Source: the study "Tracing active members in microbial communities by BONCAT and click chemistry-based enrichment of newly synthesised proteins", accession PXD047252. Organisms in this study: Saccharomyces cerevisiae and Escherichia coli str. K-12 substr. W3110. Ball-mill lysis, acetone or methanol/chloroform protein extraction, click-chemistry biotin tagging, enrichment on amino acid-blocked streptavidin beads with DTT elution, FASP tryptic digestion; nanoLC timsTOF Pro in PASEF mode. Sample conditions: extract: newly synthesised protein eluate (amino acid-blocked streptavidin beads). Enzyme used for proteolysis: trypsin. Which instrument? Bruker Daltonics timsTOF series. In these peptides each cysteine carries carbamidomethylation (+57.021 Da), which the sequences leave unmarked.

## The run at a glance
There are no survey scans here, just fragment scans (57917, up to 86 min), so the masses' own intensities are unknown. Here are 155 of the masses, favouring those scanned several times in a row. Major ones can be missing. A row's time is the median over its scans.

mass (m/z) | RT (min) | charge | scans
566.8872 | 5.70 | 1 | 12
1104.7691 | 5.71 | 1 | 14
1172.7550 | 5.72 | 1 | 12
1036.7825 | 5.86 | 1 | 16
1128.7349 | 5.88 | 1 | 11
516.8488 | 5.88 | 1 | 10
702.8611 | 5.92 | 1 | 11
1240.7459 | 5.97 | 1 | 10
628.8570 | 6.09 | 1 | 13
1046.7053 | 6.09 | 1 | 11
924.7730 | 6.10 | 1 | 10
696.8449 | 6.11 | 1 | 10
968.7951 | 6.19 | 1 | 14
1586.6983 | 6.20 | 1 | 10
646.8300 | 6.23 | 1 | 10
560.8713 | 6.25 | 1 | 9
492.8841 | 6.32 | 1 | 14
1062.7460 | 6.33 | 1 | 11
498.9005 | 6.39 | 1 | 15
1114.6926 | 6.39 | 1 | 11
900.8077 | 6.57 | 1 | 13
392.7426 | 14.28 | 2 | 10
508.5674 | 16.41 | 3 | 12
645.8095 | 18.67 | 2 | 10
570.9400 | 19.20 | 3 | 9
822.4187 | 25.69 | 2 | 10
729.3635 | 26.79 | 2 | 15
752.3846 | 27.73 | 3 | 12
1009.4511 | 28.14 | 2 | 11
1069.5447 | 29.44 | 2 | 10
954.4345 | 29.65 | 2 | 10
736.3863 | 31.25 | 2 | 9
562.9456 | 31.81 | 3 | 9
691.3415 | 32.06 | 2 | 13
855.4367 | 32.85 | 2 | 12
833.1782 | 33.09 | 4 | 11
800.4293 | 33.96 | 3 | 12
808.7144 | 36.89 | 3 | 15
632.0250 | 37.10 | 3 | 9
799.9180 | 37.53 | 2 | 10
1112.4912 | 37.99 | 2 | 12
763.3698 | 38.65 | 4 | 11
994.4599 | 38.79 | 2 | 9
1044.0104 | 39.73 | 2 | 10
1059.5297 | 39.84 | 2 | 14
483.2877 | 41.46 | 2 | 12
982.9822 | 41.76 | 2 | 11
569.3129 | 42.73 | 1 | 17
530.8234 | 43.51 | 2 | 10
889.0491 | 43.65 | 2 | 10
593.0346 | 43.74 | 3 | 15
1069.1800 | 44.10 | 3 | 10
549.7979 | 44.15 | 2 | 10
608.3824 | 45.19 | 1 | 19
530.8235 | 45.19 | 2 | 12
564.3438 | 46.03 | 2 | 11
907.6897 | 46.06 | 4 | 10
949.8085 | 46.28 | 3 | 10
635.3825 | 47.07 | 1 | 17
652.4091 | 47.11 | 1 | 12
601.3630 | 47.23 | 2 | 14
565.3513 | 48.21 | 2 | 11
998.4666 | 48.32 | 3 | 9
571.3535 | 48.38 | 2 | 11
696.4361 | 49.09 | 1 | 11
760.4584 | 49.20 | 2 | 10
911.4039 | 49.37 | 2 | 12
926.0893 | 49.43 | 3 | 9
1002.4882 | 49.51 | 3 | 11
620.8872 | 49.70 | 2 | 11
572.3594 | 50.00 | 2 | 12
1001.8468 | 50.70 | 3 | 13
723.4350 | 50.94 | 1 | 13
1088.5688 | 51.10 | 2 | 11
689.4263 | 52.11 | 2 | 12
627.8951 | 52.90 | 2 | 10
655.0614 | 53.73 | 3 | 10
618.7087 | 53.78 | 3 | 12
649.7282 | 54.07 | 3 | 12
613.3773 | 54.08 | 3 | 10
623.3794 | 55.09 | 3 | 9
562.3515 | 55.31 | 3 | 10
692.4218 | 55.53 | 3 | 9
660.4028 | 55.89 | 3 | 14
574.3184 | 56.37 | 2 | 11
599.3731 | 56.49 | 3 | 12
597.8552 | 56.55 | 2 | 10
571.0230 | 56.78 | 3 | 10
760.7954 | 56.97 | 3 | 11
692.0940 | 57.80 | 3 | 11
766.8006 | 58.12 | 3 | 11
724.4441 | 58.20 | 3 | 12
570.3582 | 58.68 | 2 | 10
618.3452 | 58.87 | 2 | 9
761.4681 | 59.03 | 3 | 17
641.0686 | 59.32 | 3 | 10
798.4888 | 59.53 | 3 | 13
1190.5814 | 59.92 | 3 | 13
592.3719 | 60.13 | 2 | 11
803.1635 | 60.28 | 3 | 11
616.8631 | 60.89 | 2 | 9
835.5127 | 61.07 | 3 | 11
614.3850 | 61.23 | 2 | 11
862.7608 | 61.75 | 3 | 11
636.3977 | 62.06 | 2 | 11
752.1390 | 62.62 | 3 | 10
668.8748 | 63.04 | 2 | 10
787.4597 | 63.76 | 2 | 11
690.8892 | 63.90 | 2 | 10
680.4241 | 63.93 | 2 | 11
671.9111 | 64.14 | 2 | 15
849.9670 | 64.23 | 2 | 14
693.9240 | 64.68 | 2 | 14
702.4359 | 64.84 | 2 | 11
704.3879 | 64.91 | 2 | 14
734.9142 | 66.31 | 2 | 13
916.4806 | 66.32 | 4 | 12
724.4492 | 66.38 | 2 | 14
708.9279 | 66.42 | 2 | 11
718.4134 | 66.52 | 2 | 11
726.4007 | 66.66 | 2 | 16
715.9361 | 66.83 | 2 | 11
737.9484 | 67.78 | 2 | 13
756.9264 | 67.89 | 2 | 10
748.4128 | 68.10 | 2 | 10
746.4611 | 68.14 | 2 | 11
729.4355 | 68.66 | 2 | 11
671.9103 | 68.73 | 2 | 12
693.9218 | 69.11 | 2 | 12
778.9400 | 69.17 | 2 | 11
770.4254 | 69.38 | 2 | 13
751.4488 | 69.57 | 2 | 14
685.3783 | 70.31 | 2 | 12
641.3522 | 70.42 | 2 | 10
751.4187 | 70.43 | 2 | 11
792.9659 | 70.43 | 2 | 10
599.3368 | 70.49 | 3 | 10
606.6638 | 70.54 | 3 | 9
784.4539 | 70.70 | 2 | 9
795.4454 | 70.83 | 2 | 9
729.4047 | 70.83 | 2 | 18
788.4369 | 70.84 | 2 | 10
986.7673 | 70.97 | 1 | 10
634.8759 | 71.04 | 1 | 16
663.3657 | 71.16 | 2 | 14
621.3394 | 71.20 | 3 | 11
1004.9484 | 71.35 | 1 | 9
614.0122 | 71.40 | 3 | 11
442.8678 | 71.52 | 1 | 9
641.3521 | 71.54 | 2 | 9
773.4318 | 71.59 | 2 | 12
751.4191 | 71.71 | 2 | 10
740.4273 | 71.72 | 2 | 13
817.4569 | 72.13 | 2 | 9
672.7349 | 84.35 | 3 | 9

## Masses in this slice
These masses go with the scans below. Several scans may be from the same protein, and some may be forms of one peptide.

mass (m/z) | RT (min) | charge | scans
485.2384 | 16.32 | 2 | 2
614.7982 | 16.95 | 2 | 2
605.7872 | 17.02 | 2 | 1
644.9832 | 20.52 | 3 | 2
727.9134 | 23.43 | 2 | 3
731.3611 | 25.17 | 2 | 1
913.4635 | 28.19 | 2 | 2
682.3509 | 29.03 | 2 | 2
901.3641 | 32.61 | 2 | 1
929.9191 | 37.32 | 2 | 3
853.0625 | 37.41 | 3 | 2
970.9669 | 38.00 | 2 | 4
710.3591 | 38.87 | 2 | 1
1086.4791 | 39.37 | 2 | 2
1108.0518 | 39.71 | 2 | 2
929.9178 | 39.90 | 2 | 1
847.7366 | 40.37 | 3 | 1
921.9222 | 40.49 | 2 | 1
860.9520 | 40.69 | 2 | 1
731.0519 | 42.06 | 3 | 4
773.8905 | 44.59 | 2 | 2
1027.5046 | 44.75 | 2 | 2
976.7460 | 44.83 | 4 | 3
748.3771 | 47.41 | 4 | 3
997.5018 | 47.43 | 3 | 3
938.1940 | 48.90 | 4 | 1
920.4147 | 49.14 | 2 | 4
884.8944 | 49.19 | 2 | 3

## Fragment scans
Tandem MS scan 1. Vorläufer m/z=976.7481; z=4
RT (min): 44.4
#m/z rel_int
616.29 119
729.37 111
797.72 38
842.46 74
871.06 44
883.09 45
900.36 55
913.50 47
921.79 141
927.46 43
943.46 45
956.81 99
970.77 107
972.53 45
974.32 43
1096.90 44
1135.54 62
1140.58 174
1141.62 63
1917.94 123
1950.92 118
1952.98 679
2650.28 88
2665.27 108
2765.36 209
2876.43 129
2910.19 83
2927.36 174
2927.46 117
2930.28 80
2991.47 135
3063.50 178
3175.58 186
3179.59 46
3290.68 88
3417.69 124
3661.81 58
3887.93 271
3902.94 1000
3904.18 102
Annotation: {"616.29": "y5", "729.37": "y6", "842.46": "y7", "913.50": "y8", "921.79": "b26(3+)", "1096.90": "b31(3+)", "1140.58": "y21-NH3(2+)", "1141.62": "y10", "2876.43": "b27", "2991.47": "b28", "3175.58": "b30", "3417.69": "b32"}
Call: AKHLFTSESVSEGHPDKIADQISDAVLDAILEQDPK (0.60)
From: S-adenosylmethionine synthase (metK, P0A819), if the peptide is right

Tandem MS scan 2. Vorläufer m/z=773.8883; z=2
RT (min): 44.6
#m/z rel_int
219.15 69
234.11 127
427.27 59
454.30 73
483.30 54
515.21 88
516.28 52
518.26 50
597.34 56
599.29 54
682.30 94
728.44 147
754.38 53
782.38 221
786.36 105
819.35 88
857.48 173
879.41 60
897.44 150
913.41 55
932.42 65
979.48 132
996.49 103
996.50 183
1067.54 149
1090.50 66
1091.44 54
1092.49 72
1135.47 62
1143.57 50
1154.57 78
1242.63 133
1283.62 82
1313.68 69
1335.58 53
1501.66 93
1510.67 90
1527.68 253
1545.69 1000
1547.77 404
Annotation: {"219.15": "a2", "234.11": "y2", "518.26": "y5", "597.34": "b6-H2O", "728.44": "b7", "819.35": "y8", "857.48": "b8", "1090.50": "y11", "1143.57": "b11", "1242.63": "b12", "1283.62": "y13-NH3", "1313.68": "b13"}
Call: FVPLSALEGDNVASQ (0.99)
From: Sulfate adenylyltransferase subunit 1 (cysN, Q8X7X7)

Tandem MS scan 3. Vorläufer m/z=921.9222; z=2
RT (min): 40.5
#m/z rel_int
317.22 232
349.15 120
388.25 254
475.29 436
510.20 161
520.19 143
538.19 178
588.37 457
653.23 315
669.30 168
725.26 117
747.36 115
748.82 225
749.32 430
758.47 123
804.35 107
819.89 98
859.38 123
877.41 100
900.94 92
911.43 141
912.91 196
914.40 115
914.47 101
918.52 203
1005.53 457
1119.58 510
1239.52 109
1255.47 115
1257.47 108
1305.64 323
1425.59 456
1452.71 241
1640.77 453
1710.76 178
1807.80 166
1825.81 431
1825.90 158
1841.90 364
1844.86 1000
Annotation: {"317.22": "y3", "388.25": "y4", "475.29": "y5", "510.20": "a5", "520.19": "b5-H2O", "538.19": "b5", "588.37": "y6", "653.23": "b6", "758.47": "y8", "912.91": "prec-H2O(2+)", "918.52": "y9", "1005.53": "y10", "1119.58": "y11", "1255.47": "b12", "1305.64": "y13", "1452.71": "y14", "1640.77": "y16"}
Call: SDMGFDANSCAVLSAIGK (0.99)
From: S-adenosylmethionine synthase (metK, P0A819)

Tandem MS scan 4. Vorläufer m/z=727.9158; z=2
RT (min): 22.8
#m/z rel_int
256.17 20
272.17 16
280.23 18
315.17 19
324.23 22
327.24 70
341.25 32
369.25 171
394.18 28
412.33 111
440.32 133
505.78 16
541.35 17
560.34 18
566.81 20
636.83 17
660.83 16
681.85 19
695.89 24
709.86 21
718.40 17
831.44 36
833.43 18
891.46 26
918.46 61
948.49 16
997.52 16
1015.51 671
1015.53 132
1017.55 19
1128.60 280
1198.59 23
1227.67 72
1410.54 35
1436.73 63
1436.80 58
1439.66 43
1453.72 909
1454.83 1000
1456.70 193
Annotation: {"327.24": "b3", "341.25": "int KVL", "412.33": "a4", "440.32": "b4", "831.44": "y8", "918.46": "y9", "997.52": "y10-H2O", "1015.51": "y10", "1128.60": "y11", "1227.67": "y12", "1454.83": "prec"}
Call: VKVLPSGVESNVAR (0.90)
From: Sulfate adenylyltransferase subunit 1 (cysN, Q8X7X7)

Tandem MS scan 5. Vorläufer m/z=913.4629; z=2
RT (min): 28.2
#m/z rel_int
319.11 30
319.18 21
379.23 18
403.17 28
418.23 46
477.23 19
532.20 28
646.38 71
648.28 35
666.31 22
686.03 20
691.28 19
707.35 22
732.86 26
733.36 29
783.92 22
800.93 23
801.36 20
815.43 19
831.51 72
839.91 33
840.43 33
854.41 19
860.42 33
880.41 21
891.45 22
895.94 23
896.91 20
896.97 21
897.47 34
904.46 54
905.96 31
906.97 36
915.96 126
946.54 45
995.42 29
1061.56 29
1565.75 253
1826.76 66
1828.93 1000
Annotation: {"319.11": "int TCG", "646.38": "y6", "648.28": "b6-H2O", "732.86": "y14(2+)", "733.36": "y14(2+)+i", "831.51": "y8", "839.91": "y16(2+)", "904.46": "prec-H2O(2+)", "946.54": "y9", "995.42": "b9", "1061.56": "y10", "1565.75": "y15"}
Call: FLTCGSVDDGKSTLIGR (0.90)
From: Sulfate adenylyltransferase subunit 1 (cysN, Q8X7X7)

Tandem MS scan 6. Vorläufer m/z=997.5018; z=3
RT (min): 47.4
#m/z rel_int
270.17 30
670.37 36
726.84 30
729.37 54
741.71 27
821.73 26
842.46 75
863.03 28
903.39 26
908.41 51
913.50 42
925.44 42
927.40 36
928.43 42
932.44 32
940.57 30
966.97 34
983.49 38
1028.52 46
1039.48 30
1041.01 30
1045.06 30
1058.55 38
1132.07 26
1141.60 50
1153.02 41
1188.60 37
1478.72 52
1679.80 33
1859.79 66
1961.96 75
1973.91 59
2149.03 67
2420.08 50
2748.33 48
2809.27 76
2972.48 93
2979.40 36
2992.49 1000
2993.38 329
Annotation: {"729.37": "y6", "842.46": "y7", "913.50": "y8", "925.44": "b18(2+)", "1028.52": "y9", "1039.48": "b20(2+)", "1141.60": "y10", "1188.60": "y22-H2O(2+)", "1679.80": "b16", "2149.03": "b21"}
Call: SVSEGHPDKIADQISDAVLDAILEQDPK (0.60)
From: S-adenosylmethionine synthase (metK, P0A819), if the peptide is right

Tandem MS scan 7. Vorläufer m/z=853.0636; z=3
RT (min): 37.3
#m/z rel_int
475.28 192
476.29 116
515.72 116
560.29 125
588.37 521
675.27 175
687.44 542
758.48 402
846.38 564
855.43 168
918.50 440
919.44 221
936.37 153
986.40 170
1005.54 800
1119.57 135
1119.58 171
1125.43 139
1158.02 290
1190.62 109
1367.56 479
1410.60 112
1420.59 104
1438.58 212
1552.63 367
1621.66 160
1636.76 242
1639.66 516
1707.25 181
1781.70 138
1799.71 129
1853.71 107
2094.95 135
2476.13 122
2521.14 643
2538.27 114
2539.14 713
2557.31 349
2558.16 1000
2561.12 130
Against scan 3, this peptide measures about 714.34 Da heavier. Recurring here: scan 3's y5, y6, y8, y9, y10 and y11. Shifted by that mass: that scan's b6 to 1367.56 (b12 here).
Annotation: {"475.28": "y5", "515.72": "b9-H2O(2+)", "560.29": "y11(2+)", "588.37": "y6", "675.27": "b12-H2O(2+)", "687.44": "y7", "758.48": "y8", "918.50": "y9", "1005.54": "y10", "1119.58": "y11", "1158.02": "y22(2+)", "1190.62": "y12", "1367.56": "b12", "1410.60": "a13", "1420.59": "b13-H2O", "1438.58": "b13", "1552.63": "b14", "1621.66": "b15-H2O", "1639.66": "b15", "1781.70": "b16-H2O", "1799.71": "b16", "1853.71": "b17-NH3", "2094.95": "y20"}
Call: EIGYVHSDM(+15.99)GFDANSCAVLSAIGK (0.90)
From: S-adenosylmethionine synthase (metK, P0A819)

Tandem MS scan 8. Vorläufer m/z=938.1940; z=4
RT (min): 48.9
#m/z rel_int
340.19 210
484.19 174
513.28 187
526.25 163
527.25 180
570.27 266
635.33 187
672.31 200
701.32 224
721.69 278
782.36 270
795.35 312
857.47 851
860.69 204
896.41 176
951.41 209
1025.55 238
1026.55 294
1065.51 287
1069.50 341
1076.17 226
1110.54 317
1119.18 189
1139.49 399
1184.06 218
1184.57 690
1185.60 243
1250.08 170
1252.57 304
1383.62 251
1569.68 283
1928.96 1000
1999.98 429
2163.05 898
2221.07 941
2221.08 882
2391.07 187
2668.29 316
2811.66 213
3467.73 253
Annotation: {"340.19": "int PLE", "513.28": "y9(2+)", "526.25": "b5", "635.33": "y11(2+)", "721.69": "y19(3+)", "782.36": "b8", "857.47": "y7", "1025.55": "y9", "1026.55": "y9+i", "1110.54": "y20(2+)", "1139.49": "b12", "1184.06": "y21(2+)", "1252.57": "b13", "1383.62": "b14", "1569.68": "b16-H2O", "1928.96": "y17", "1999.98": "y18", "2163.05": "y19", "2668.29": "y24"}
Call: ADPLEQGAGDQGLMFGYATNETDVLMPAPITYAHR (0.90)
From: S-adenosylmethionine synthase (metK, P0A819)

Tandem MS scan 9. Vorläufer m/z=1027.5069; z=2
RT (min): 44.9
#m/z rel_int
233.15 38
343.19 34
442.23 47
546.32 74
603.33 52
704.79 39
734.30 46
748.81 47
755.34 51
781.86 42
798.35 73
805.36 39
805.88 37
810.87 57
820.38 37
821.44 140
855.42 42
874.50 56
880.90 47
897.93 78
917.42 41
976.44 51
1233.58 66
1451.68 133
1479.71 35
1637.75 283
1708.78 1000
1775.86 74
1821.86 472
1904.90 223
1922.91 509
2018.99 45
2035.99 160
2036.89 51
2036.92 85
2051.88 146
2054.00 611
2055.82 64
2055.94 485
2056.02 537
Annotation: {"233.15": "y2", "603.33": "y6", "810.87": "b15-NH3(2+)", "821.44": "y8", "1233.58": "b11", "1451.68": "b13", "1637.75": "b15", "1708.78": "b16", "1821.86": "b17", "1904.90": "b18-H2O", "1922.91": "b18", "2054.00": "prec"}
Call: IVTFDGDREEAFAGEAITL (0.90)
From: Sulfate adenylyltransferase subunit 1 (cysN, Q8X7X7)

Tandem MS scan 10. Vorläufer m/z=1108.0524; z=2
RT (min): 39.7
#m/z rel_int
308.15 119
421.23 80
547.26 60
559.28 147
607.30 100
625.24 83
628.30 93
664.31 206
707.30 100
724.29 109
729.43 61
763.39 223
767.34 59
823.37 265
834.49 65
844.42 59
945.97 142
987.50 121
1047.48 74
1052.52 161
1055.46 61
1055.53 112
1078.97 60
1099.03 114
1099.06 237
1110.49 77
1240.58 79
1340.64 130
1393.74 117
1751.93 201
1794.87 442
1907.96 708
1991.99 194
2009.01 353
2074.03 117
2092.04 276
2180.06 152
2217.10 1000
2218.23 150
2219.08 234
Annotation: {"421.23": "y4", "607.30": "y6", "664.31": "y7", "724.29": "b6", "763.39": "y8", "823.37": "b7", "945.97": "b18-NH3(2+)", "1052.52": "b9", "1055.53": "b20(2+)", "1099.06": "prec-H2O(2+)", "1240.58": "b11", "1794.87": "b17", "1907.96": "b18", "1991.99": "b19-NH3", "2009.01": "b19", "2092.04": "b20-H2O"}
Call: VACETYVKTGMVLVGGEITTS (0.99)
From: S-adenosylmethionine synthase (metK, P0A819)

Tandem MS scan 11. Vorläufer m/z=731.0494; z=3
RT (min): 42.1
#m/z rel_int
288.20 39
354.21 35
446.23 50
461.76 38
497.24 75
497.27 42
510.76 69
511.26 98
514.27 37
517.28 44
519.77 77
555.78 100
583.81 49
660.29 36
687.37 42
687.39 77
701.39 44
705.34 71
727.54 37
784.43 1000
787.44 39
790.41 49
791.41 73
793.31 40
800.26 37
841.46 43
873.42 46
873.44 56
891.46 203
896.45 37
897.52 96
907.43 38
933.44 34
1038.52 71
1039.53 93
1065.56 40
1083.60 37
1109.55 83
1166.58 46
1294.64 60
Annotation: {"288.20": "y2", "446.23": "b7(2+)", "497.24": "b4-NH3", "510.76": "b8-H2O(2+)", "511.26": "b8-NH3(2+)", "514.27": "b4", "519.77": "b8(2+)", "583.81": "b10(2+)", "687.39": "y6", "701.39": "y13(2+)", "784.43": "y7", "790.41": "b6", "873.44": "b7-H2O", "891.46": "b7", "897.52": "y8", "1038.52": "b8", "1039.53": "y18(2+)", "1065.56": "y10-NH3", "1109.55": "b9", "1166.58": "b10", "1294.64": "b11"}
Call: IREDYLTFAGQLPGNLDIR (0.99)
From: Sulfate adenylyltransferase subunit 1 (cysN, Q8X7X7)

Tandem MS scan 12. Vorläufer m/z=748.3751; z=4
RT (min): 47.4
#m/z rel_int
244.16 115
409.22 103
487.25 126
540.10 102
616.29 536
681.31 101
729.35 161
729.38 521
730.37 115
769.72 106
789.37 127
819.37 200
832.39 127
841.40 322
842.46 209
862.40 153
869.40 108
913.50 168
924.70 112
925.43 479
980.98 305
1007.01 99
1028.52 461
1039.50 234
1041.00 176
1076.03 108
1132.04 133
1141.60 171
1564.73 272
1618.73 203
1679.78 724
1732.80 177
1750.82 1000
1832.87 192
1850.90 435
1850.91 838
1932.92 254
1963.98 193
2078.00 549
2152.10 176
Annotation: {"244.16": "y2", "487.25": "y4", "616.29": "y5", "729.38": "y6", "730.37": "b14-H2O(2+)", "842.46": "y7", "913.50": "y8", "1028.52": "y9", "1039.50": "b20(2+)", "1141.60": "y10", "1564.73": "b15", "1679.78": "b16", "1732.80": "b17-H2O", "1750.82": "b17", "1832.87": "b18-NH3", "2078.00": "b20"}
Call: SVSEGHPDKIADQISDAVLDAILEQDPK (0.90)
From: S-adenosylmethionine synthase (metK, P0A819)

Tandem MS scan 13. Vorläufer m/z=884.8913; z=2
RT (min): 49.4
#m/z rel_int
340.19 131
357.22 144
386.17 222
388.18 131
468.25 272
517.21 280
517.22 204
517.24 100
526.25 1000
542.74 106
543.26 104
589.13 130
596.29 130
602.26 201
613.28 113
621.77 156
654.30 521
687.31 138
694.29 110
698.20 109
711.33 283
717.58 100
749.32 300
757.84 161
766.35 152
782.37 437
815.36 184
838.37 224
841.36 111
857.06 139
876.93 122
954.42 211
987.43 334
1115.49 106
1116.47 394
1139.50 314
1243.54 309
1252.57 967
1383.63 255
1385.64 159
Against scan 8, the neutral mass is about 1980.98 Da lighter. Shared peaks include scan 8's b5, b8, b12, b13 and b14. Moved by the same mass: that scan's y24 to 687.31 (y6 here).
Annotation: {"340.19": "int PLE", "386.17": "y3", "468.25": "int PLEQ", "517.21": "y4", "526.25": "b5", "654.30": "b6", "687.31": "y6", "694.29": "b7-NH3", "711.33": "b7", "782.37": "b8", "815.36": "y7", "954.42": "b10", "987.43": "y9", "1115.49": "y11", "1139.50": "b12", "1243.54": "y12", "1252.57": "b13", "1383.63": "b14"}
Call: ADPLEQGAGDQGLMFGY (0.99)
From: S-adenosylmethionine synthase (metK, P0A819)

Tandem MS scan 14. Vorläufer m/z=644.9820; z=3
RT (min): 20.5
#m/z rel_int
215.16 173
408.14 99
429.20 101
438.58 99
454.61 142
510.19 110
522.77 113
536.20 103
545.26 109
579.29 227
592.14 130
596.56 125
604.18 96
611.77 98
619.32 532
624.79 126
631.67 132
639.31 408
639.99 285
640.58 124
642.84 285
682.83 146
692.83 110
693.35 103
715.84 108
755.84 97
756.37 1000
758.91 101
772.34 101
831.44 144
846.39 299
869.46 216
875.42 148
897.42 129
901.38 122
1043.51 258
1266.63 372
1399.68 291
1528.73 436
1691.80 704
Annotation: {"408.14": "int YED", "536.20": "int YEDQ", "619.32": "y5", "639.31": "prec-NH3(3+)", "642.84": "y11(2+)", "756.37": "y6", "846.39": "y14(2+)", "869.46": "y7", "1043.51": "y9", "1399.68": "y12", "1528.73": "y13", "1691.80": "y14"}
Call: QIYEDQLSSLHNDSKR (0.99)
From: Sulfate adenylyltransferase subunit 1 (cysN, Q8X7X7)

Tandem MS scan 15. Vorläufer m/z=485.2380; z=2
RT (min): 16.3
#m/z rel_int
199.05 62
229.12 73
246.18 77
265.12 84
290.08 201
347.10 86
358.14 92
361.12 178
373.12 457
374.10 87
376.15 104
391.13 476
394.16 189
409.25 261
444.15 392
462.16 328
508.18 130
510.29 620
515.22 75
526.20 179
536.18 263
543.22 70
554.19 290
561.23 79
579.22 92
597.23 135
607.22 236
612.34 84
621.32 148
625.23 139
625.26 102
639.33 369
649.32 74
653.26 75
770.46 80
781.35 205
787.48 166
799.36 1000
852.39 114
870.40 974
Annotation: {"246.18": "y2", "265.12": "int TY", "361.12": "int ACE", "373.12": "int CET-H2O", "376.15": "int ETY-H2O", "391.13": "int CET", "394.16": "int ETY", "409.25": "y3", "462.16": "int ACET", "510.29": "y4", "543.22": "b5-H2O", "554.19": "int CETY", "621.32": "y5-H2O", "639.33": "y5", "781.35": "y6-H2O", "799.36": "y6", "852.39": "y7-H2O", "870.40": "y7"}
Call: VACETYVK (0.99)
From: S-adenosylmethionine synthase (metK, P0A819)

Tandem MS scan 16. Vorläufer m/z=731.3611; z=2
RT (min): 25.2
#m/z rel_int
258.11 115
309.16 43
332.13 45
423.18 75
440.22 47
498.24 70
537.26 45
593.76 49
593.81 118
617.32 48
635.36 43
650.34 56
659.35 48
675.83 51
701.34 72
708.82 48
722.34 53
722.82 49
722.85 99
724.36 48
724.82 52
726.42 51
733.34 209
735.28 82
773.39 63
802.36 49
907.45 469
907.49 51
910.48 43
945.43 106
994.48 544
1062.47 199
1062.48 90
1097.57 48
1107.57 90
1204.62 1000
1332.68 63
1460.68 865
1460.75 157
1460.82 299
Annotation: {"258.11": "b2", "593.81": "y11-H2O(2+)", "722.85": "prec-NH3(2+)", "907.45": "y8", "994.48": "y9", "1107.57": "y10", "1204.62": "y11", "1332.68": "y12"}
Call: EQPLSPGQSYDIK (0.90)
From: Sulfate adenylyltransferase subunit 1 (cysN, Q8X7X7)

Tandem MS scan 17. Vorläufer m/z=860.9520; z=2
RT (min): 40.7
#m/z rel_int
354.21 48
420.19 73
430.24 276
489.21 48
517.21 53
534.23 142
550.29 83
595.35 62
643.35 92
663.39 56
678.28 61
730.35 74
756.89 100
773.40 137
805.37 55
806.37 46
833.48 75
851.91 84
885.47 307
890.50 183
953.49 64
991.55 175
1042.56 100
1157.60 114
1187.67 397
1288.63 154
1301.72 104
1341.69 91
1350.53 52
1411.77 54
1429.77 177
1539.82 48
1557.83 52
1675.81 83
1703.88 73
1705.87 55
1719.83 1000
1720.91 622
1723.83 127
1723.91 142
Annotation: {"420.19": "b3", "517.21": "b4-NH3", "534.23": "b4", "550.29": "y4", "663.39": "y5", "730.35": "b6", "833.48": "y7", "890.50": "y8", "991.55": "y9", "1187.67": "y11", "1301.72": "y12", "1411.77": "y13-H2O", "1429.77": "y13", "1539.82": "y14-H2O", "1557.83": "y14"}
Call: YQQNPVTGGLIFIDR (0.99)
From: Sulfate adenylyltransferase subunit 1 (cysN, Q8X7X7)

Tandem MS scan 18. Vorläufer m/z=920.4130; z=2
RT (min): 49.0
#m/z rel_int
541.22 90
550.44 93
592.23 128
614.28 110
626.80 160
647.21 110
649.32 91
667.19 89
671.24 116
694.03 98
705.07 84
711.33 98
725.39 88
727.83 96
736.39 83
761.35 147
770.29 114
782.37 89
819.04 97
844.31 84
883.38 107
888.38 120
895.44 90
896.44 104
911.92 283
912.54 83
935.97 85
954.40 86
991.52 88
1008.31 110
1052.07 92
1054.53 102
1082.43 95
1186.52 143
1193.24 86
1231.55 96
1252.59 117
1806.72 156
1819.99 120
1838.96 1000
Compared with scan 13, the neutral mass is about 71.04 Da heavier. Recurring here: scan 13's b7, b8 and b13. Moved by the same mass: that scan's y11 to 1186.52 (y12 here).
Annotation: {"711.33": "b7", "782.37": "b8", "911.92": "prec-NH3(2+)", "1186.52": "y12", "1252.59": "b13"}
Call: ADPLEQGAGDQGLMFGYA (0.60)
From: S-adenosylmethionine synthase (metK, P0A819), if the peptide is right

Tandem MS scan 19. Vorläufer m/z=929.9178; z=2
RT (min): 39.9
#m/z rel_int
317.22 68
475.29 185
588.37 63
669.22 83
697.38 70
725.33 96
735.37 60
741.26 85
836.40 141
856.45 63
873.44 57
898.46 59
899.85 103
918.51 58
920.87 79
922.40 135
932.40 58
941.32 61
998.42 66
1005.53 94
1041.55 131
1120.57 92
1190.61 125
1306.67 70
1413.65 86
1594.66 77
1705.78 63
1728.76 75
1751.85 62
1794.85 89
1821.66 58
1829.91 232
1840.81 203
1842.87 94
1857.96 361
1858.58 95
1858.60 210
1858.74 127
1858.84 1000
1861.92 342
Relative to scan 3, this peptide measures about 15.99 Da heavier. Shared peaks include that scan's y3, y5, y6, y9 and y10. Moved by the same mass: that scan's b6 to 669.22.
Annotation: {"317.22": "y3", "475.29": "y5", "588.37": "y6", "669.22": "b6", "918.51": "y9", "941.32": "b9", "1005.53": "y10", "1190.61": "y12"}
Call: SDM(+15.99)GFDANSCAVLSAIGK (0.90)
From: S-adenosylmethionine synthase (metK, P0A819)

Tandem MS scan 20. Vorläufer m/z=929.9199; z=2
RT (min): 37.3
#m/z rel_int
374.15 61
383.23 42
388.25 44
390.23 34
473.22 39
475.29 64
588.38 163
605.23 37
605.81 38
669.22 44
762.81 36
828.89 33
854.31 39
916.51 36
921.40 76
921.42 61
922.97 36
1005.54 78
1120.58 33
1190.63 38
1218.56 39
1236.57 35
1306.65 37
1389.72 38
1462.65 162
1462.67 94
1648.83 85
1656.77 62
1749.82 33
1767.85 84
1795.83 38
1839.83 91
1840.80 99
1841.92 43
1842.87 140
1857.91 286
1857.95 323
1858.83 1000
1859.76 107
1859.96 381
The same precursor as scan 19, but 3 min earlier. Recurring here: scan 19's b6, y5, y6, y10 and y12.
Annotation: {"388.25": "y4", "475.29": "y5", "588.38": "y6", "669.22": "b6", "828.89": "y16(2+)", "854.31": "b8", "921.40": "prec-NH3(2+)", "1005.54": "y10", "1190.63": "y12", "1656.77": "y16", "1858.83": "prec"}
Call: SDM(+15.99)GFDANSCAVLSAIGK (0.90)
From: S-adenosylmethionine synthase (metK, P0A819)

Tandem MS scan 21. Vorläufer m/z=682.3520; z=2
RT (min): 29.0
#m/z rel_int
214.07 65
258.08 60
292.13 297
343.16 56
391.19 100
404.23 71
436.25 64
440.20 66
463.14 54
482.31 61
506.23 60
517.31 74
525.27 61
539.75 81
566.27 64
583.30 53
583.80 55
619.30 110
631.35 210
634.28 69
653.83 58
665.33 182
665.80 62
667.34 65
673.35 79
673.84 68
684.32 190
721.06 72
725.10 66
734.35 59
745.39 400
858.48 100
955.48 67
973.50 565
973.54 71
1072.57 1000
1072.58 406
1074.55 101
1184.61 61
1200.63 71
Annotation: {"292.13": "b2", "391.19": "b3", "404.23": "y3", "506.23": "b4", "517.31": "y4", "619.30": "b5", "631.35": "y5", "673.35": "prec-H2O(2+)", "673.84": "prec-NH3(2+)", "745.39": "y6", "858.48": "y7", "955.48": "y8-H2O", "973.50": "y8", "1072.57": "y9", "1200.63": "y10"}
Call: YQVDINNLTQR (0.99)
From: Sulfate adenylyltransferase subunit 1 (cysN, Q8X7X7)

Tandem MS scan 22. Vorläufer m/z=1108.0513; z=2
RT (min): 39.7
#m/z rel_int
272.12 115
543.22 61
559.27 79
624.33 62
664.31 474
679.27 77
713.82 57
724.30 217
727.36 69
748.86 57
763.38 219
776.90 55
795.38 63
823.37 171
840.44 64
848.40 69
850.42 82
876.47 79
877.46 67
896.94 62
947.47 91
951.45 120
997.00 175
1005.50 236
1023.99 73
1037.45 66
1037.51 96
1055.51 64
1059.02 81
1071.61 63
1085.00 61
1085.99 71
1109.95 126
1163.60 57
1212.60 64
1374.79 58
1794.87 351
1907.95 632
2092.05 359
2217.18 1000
Same precursor as scan 10 and at about the same time. The peaks in common include scan 10's b6, b7, b17, b18, y7 and y8.
Annotation: {"543.22": "b5-H2O", "664.31": "y7", "724.30": "b6", "763.38": "y8", "823.37": "b7", "876.47": "y9", "951.45": "b8", "1163.60": "y12", "1794.87": "b17", "1907.95": "b18", "2092.05": "b20-H2O"}
Call: VACETYVKTGMVLVGGEITTS (0.90)
From: S-adenosylmethionine synthase (metK, P0A819)

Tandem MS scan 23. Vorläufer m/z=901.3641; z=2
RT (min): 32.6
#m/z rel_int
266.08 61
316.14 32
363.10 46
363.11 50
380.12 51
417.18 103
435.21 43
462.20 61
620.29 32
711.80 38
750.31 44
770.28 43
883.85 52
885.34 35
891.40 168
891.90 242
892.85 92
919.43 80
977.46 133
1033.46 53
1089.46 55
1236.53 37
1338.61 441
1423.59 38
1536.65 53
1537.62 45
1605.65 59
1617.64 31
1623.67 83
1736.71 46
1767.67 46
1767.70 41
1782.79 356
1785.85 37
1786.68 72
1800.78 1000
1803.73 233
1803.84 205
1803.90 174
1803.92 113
Annotation: {"266.08": "y2", "363.10": "y3-NH3", "380.12": "y3", "711.80": "b13(2+)", "770.28": "y7", "892.85": "prec-NH3(2+)", "1089.46": "b10", "1236.53": "b11", "1536.65": "b14", "1605.65": "b15-H2O", "1623.67": "b15"}
Call: EIGYVHSDMGFDANSC (0.90)
From: S-adenosylmethionine synthase (metK, P0A819)

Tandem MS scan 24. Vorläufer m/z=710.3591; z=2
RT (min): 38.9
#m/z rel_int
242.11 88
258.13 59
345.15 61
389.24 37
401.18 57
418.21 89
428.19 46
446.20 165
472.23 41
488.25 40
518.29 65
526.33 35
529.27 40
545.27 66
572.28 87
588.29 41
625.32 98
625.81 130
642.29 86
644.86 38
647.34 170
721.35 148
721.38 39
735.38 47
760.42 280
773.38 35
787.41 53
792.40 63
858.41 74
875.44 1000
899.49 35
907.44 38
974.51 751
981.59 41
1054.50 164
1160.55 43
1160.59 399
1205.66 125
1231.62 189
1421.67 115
Annotation: {"242.11": "b3-H2O", "258.13": "int AW", "389.24": "y3", "401.18": "int WVD", "418.21": "a4", "428.19": "b4-H2O", "446.20": "b4", "518.29": "y4", "545.27": "b5", "572.28": "y9-NH3(2+)", "642.29": "b6-H2O", "647.34": "y5", "760.42": "y6", "773.38": "b7", "858.41": "y7-NH3", "875.44": "y7", "974.51": "y8", "1160.59": "y9", "1231.62": "y10"}
Call: TSAWVDIEEITR (0.99)
From: S-adenosylmethionine synthase (metK, P0A819)

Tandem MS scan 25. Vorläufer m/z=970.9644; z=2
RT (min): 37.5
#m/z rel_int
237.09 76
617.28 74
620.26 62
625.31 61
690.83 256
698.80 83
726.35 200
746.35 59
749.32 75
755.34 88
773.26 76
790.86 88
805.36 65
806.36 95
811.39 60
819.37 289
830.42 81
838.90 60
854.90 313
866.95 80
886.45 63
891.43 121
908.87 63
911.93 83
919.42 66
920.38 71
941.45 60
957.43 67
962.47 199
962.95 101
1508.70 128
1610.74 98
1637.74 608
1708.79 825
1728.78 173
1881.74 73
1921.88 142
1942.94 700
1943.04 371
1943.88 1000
Annotation: {"690.83": "b12(2+)", "726.35": "b13(2+)", "805.36": "y15-H2O(2+)", "819.37": "b15(2+)", "854.90": "b16(2+)", "886.45": "b8-H2O", "1508.70": "b14", "1637.74": "b15", "1708.79": "b16", "1728.78": "y16"}
Call: IVTFDGDREEAFAGEAIT (0.80)
From: Sulfate adenylyltransferase subunit 1 (cysN, Q8X7X7), if the peptide is right

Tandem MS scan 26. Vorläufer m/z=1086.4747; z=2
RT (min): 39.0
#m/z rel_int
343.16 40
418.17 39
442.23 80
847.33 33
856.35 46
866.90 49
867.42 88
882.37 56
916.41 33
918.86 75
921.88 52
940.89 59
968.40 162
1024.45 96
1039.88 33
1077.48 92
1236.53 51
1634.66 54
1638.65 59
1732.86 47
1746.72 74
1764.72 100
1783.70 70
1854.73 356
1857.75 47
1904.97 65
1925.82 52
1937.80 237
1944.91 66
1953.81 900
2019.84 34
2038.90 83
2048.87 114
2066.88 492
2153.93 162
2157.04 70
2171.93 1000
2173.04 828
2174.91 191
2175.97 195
Annotation: {"418.17": "int SCAV", "918.86": "b17-H2O(2+)", "968.40": "b18-H2O(2+)", "1236.53": "b11", "1783.70": "b16", "1854.73": "b17", "1953.81": "b18", "2048.87": "b19-H2O", "2066.88": "b19", "2171.93": "prec"}
Call: EIGYVHSDMGFDANSCAVLS (0.50)
From: S-adenosylmethionine synthase (metK, P0A819), if the peptide is right

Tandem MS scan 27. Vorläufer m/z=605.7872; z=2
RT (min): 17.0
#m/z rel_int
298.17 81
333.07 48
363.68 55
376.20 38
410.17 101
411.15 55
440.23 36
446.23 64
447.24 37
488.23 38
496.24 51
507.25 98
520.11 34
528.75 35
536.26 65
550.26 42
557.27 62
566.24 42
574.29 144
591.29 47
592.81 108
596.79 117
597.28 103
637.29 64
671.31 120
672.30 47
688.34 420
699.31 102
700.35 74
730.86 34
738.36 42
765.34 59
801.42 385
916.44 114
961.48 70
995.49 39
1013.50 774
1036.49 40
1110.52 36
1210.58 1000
Annotation: {"410.17": "b4", "446.23": "y4", "507.25": "y9(2+)", "557.27": "y5-NH3", "574.29": "y5", "596.79": "prec-H2O(2+)", "597.28": "prec-NH3(2+)", "637.29": "b6", "671.31": "y6-NH3", "688.34": "y6", "765.34": "b7", "801.42": "y7", "916.44": "y8", "995.49": "y9-H2O", "1013.50": "y9", "1036.49": "b10", "1210.58": "prec"}
Call: QS(-18.01)PDINQGVDR (0.90)
From: S-adenosylmethionine synthase (metK, P0A819)

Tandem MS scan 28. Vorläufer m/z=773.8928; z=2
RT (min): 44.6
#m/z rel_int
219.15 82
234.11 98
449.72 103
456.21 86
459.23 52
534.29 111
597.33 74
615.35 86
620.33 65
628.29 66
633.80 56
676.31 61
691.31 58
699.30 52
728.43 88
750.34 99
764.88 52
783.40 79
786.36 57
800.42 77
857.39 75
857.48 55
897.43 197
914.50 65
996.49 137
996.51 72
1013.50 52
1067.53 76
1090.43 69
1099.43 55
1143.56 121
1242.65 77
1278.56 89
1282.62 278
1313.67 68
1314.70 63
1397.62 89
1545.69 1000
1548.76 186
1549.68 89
The same precursor as scan 2 and at about the same time. Shared peaks include scan 2's b7, b8, b11, b12, b13 and y2.
Annotation: {"219.15": "a2", "234.11": "y2", "615.35": "b6", "728.43": "b7", "764.88": "prec-H2O(2+)", "857.48": "b8", "914.50": "b9", "1143.56": "b11", "1242.65": "b12", "1282.62": "y13-H2O", "1313.67": "b13"}
Call: FVPLSALEGDNVASQ (0.99)
From: Sulfate adenylyltransferase subunit 1 (cysN, Q8X7X7)

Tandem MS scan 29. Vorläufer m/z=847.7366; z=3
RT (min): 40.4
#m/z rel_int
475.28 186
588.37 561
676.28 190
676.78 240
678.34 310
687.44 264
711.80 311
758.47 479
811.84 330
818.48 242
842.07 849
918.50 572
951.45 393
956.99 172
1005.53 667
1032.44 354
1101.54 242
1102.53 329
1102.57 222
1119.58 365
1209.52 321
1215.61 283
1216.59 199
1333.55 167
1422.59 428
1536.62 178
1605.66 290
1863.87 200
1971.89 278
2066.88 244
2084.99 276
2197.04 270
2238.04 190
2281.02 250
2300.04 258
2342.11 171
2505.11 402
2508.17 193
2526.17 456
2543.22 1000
Compared with scan 7, this peptide measures about 15.98 Da lighter. The peaks in common include scan 7's y5, y6, y7, y8, y9, y10 and y11. Moved by the same mass: that scan's b13 to 1422.59.
Annotation: {"475.28": "y5", "588.37": "y6", "676.28": "b12(2+)", "676.78": "b12(2+)+i", "687.44": "y7", "711.80": "b13(2+)", "758.47": "y8", "918.50": "y9", "1005.53": "y10", "1032.44": "b9", "1119.58": "y11", "1333.55": "b12-H2O", "1422.59": "b13", "1605.66": "b15-H2O", "2066.88": "b19", "2281.02": "y22-H2O"}
Call: EIGYVHSDMGFDANSCAVLSAIGK (0.90)
From: S-adenosylmethionine synthase (metK, P0A819)

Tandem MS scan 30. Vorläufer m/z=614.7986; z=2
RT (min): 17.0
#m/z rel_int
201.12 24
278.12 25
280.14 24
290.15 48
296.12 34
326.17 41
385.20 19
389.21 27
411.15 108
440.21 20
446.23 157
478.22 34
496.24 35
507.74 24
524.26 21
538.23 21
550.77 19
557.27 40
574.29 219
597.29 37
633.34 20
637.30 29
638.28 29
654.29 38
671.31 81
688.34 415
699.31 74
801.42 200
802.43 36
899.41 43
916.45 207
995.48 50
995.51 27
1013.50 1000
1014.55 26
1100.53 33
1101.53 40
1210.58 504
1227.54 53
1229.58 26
Compared with scan 27, this peptide measures about 18.02 Da heavier. Shared peaks include that scan's y4, y5, y6, y7, y8 and y9.
Annotation: {"296.12": "b3-NH3", "326.17": "int PDI", "389.21": "y3", "411.15": "b4-NH3", "440.21": "int PDIN", "446.23": "y4", "550.77": "y10(2+)", "557.27": "y5-NH3", "574.29": "y5", "637.30": "b6-H2O", "638.28": "b6-NH3", "671.31": "y6-NH3", "688.34": "y6", "801.42": "y7", "899.41": "y8-NH3", "916.45": "y8", "995.48": "y9-H2O", "1013.50": "y9", "1100.53": "y10", "1101.53": "y10+i"}
Call: QSPDINQGVDR (0.99)
From: S-adenosylmethionine synthase (metK, P0A819)

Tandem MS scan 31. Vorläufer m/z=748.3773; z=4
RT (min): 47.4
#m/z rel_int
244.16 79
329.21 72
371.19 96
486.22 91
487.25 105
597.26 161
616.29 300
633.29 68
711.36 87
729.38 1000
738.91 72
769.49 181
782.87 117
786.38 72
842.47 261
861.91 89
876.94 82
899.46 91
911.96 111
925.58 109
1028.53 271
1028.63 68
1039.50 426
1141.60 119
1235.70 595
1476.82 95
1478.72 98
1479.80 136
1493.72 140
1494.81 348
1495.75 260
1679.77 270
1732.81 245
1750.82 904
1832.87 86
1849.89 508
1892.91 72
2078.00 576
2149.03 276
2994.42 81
The same precursor as scan 12 and at about the same time. Shared peaks include scan 12's b20, b20(2+), y4, y5, y6, y7, y9 and y10.
Annotation: {"486.22": "int LEQD", "487.25": "y4", "597.26": "b6", "616.29": "y5", "729.38": "y6", "842.47": "y7", "1028.53": "y9", "1039.50": "b20(2+)", "1141.60": "y10", "1495.75": "y14-H2O", "1679.77": "b16", "1732.81": "b17-H2O", "1750.82": "b17", "1832.87": "b18-NH3", "1849.89": "b18", "2078.00": "b20", "2149.03": "b21"}
Call: SVSEGHPDKIADQISDAVLDAILEQDPK (0.90)
From: S-adenosylmethionine synthase (metK, P0A819)

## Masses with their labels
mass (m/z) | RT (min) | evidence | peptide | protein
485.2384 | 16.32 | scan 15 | VACETYVK | metK
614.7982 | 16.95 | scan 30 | QSPDINQGVDR | metK
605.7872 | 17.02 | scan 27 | QS(-18.01)PDINQGVDR | metK
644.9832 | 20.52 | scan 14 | QIYEDQLSSLHNDSKR | cysN
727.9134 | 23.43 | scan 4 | VKVLPSGVESNVAR | cysN
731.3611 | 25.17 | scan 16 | EQPLSPGQSYDIK | cysN
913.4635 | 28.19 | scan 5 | FLTCGSVDDGKSTLIGR | cysN
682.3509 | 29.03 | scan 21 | YQVDINNLTQR | cysN
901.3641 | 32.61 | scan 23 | EIGYVHSDMGFDANSC | metK
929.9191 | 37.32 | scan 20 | SDM(+15.99)GFDANSCAVLSAIGK | metK
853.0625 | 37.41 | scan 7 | EIGYVHSDM(+15.99)GFDANSCAVLSAIGK | metK
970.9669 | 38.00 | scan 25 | IVTFDGDREEAFAGEAIT (uncertain) | cysN, if the peptide is right
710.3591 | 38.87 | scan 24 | TSAWVDIEEITR | metK
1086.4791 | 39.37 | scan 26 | EIGYVHSDMGFDANSCAVLS (only a guess) | metK, if the peptide is right
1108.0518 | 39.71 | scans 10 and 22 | VACETYVKTGMVLVGGEITTS | metK
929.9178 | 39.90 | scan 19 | SDM(+15.99)GFDANSCAVLSAIGK | metK
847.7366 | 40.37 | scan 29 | EIGYVHSDMGFDANSCAVLSAIGK | metK
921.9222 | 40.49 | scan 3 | SDMGFDANSCAVLSAIGK | metK
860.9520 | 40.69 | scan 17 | YQQNPVTGGLIFIDR | cysN
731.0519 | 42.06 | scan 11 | IREDYLTFAGQLPGNLDIR | cysN
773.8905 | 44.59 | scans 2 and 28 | FVPLSALEGDNVASQ | cysN
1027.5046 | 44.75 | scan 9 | IVTFDGDREEAFAGEAITL | cysN
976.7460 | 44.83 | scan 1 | AKHLFTSESVSEGHPDKIADQISDAVLDAILEQDPK (uncertain) | metK, if the peptide is right
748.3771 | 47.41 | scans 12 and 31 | SVSEGHPDKIADQISDAVLDAILEQDPK | metK
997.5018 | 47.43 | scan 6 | SVSEGHPDKIADQISDAVLDAILEQDPK (uncertain) | metK, if the peptide is right
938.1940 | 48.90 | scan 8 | ADPLEQGAGDQGLMFGYATNETDVLMPAPITYAHR | metK
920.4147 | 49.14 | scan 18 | ADPLEQGAGDQGLMFGYA (uncertain) | metK, if the peptide is right
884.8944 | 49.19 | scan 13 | ADPLEQGAGDQGLMFGY | metK

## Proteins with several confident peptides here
- Scans 2, 4, 5, 9, 11, 14, 16, 17, 21 and 28: 9 peptides of Sulfate adenylyltransferase subunit 1 (cysN, Q8X7X7). These scans cover residues 30-46, 53-68, 183-216, 278-310, 346-358, 373-383 and 409-423 of its 475 residues. Scan 25 may belong here too.
- Scans 3, 7, 8, 10, 12, 13, 15, 19, 20, 22, 23, 24, 27, 29, 30 and 31: 10 peptides of S-adenosylmethionine synthase (metK, P0A819). These scans cover residues 10-37, 40-70 and 75-144 of its 384 residues. Scans 1, 6, 18 and 26 may belong here too.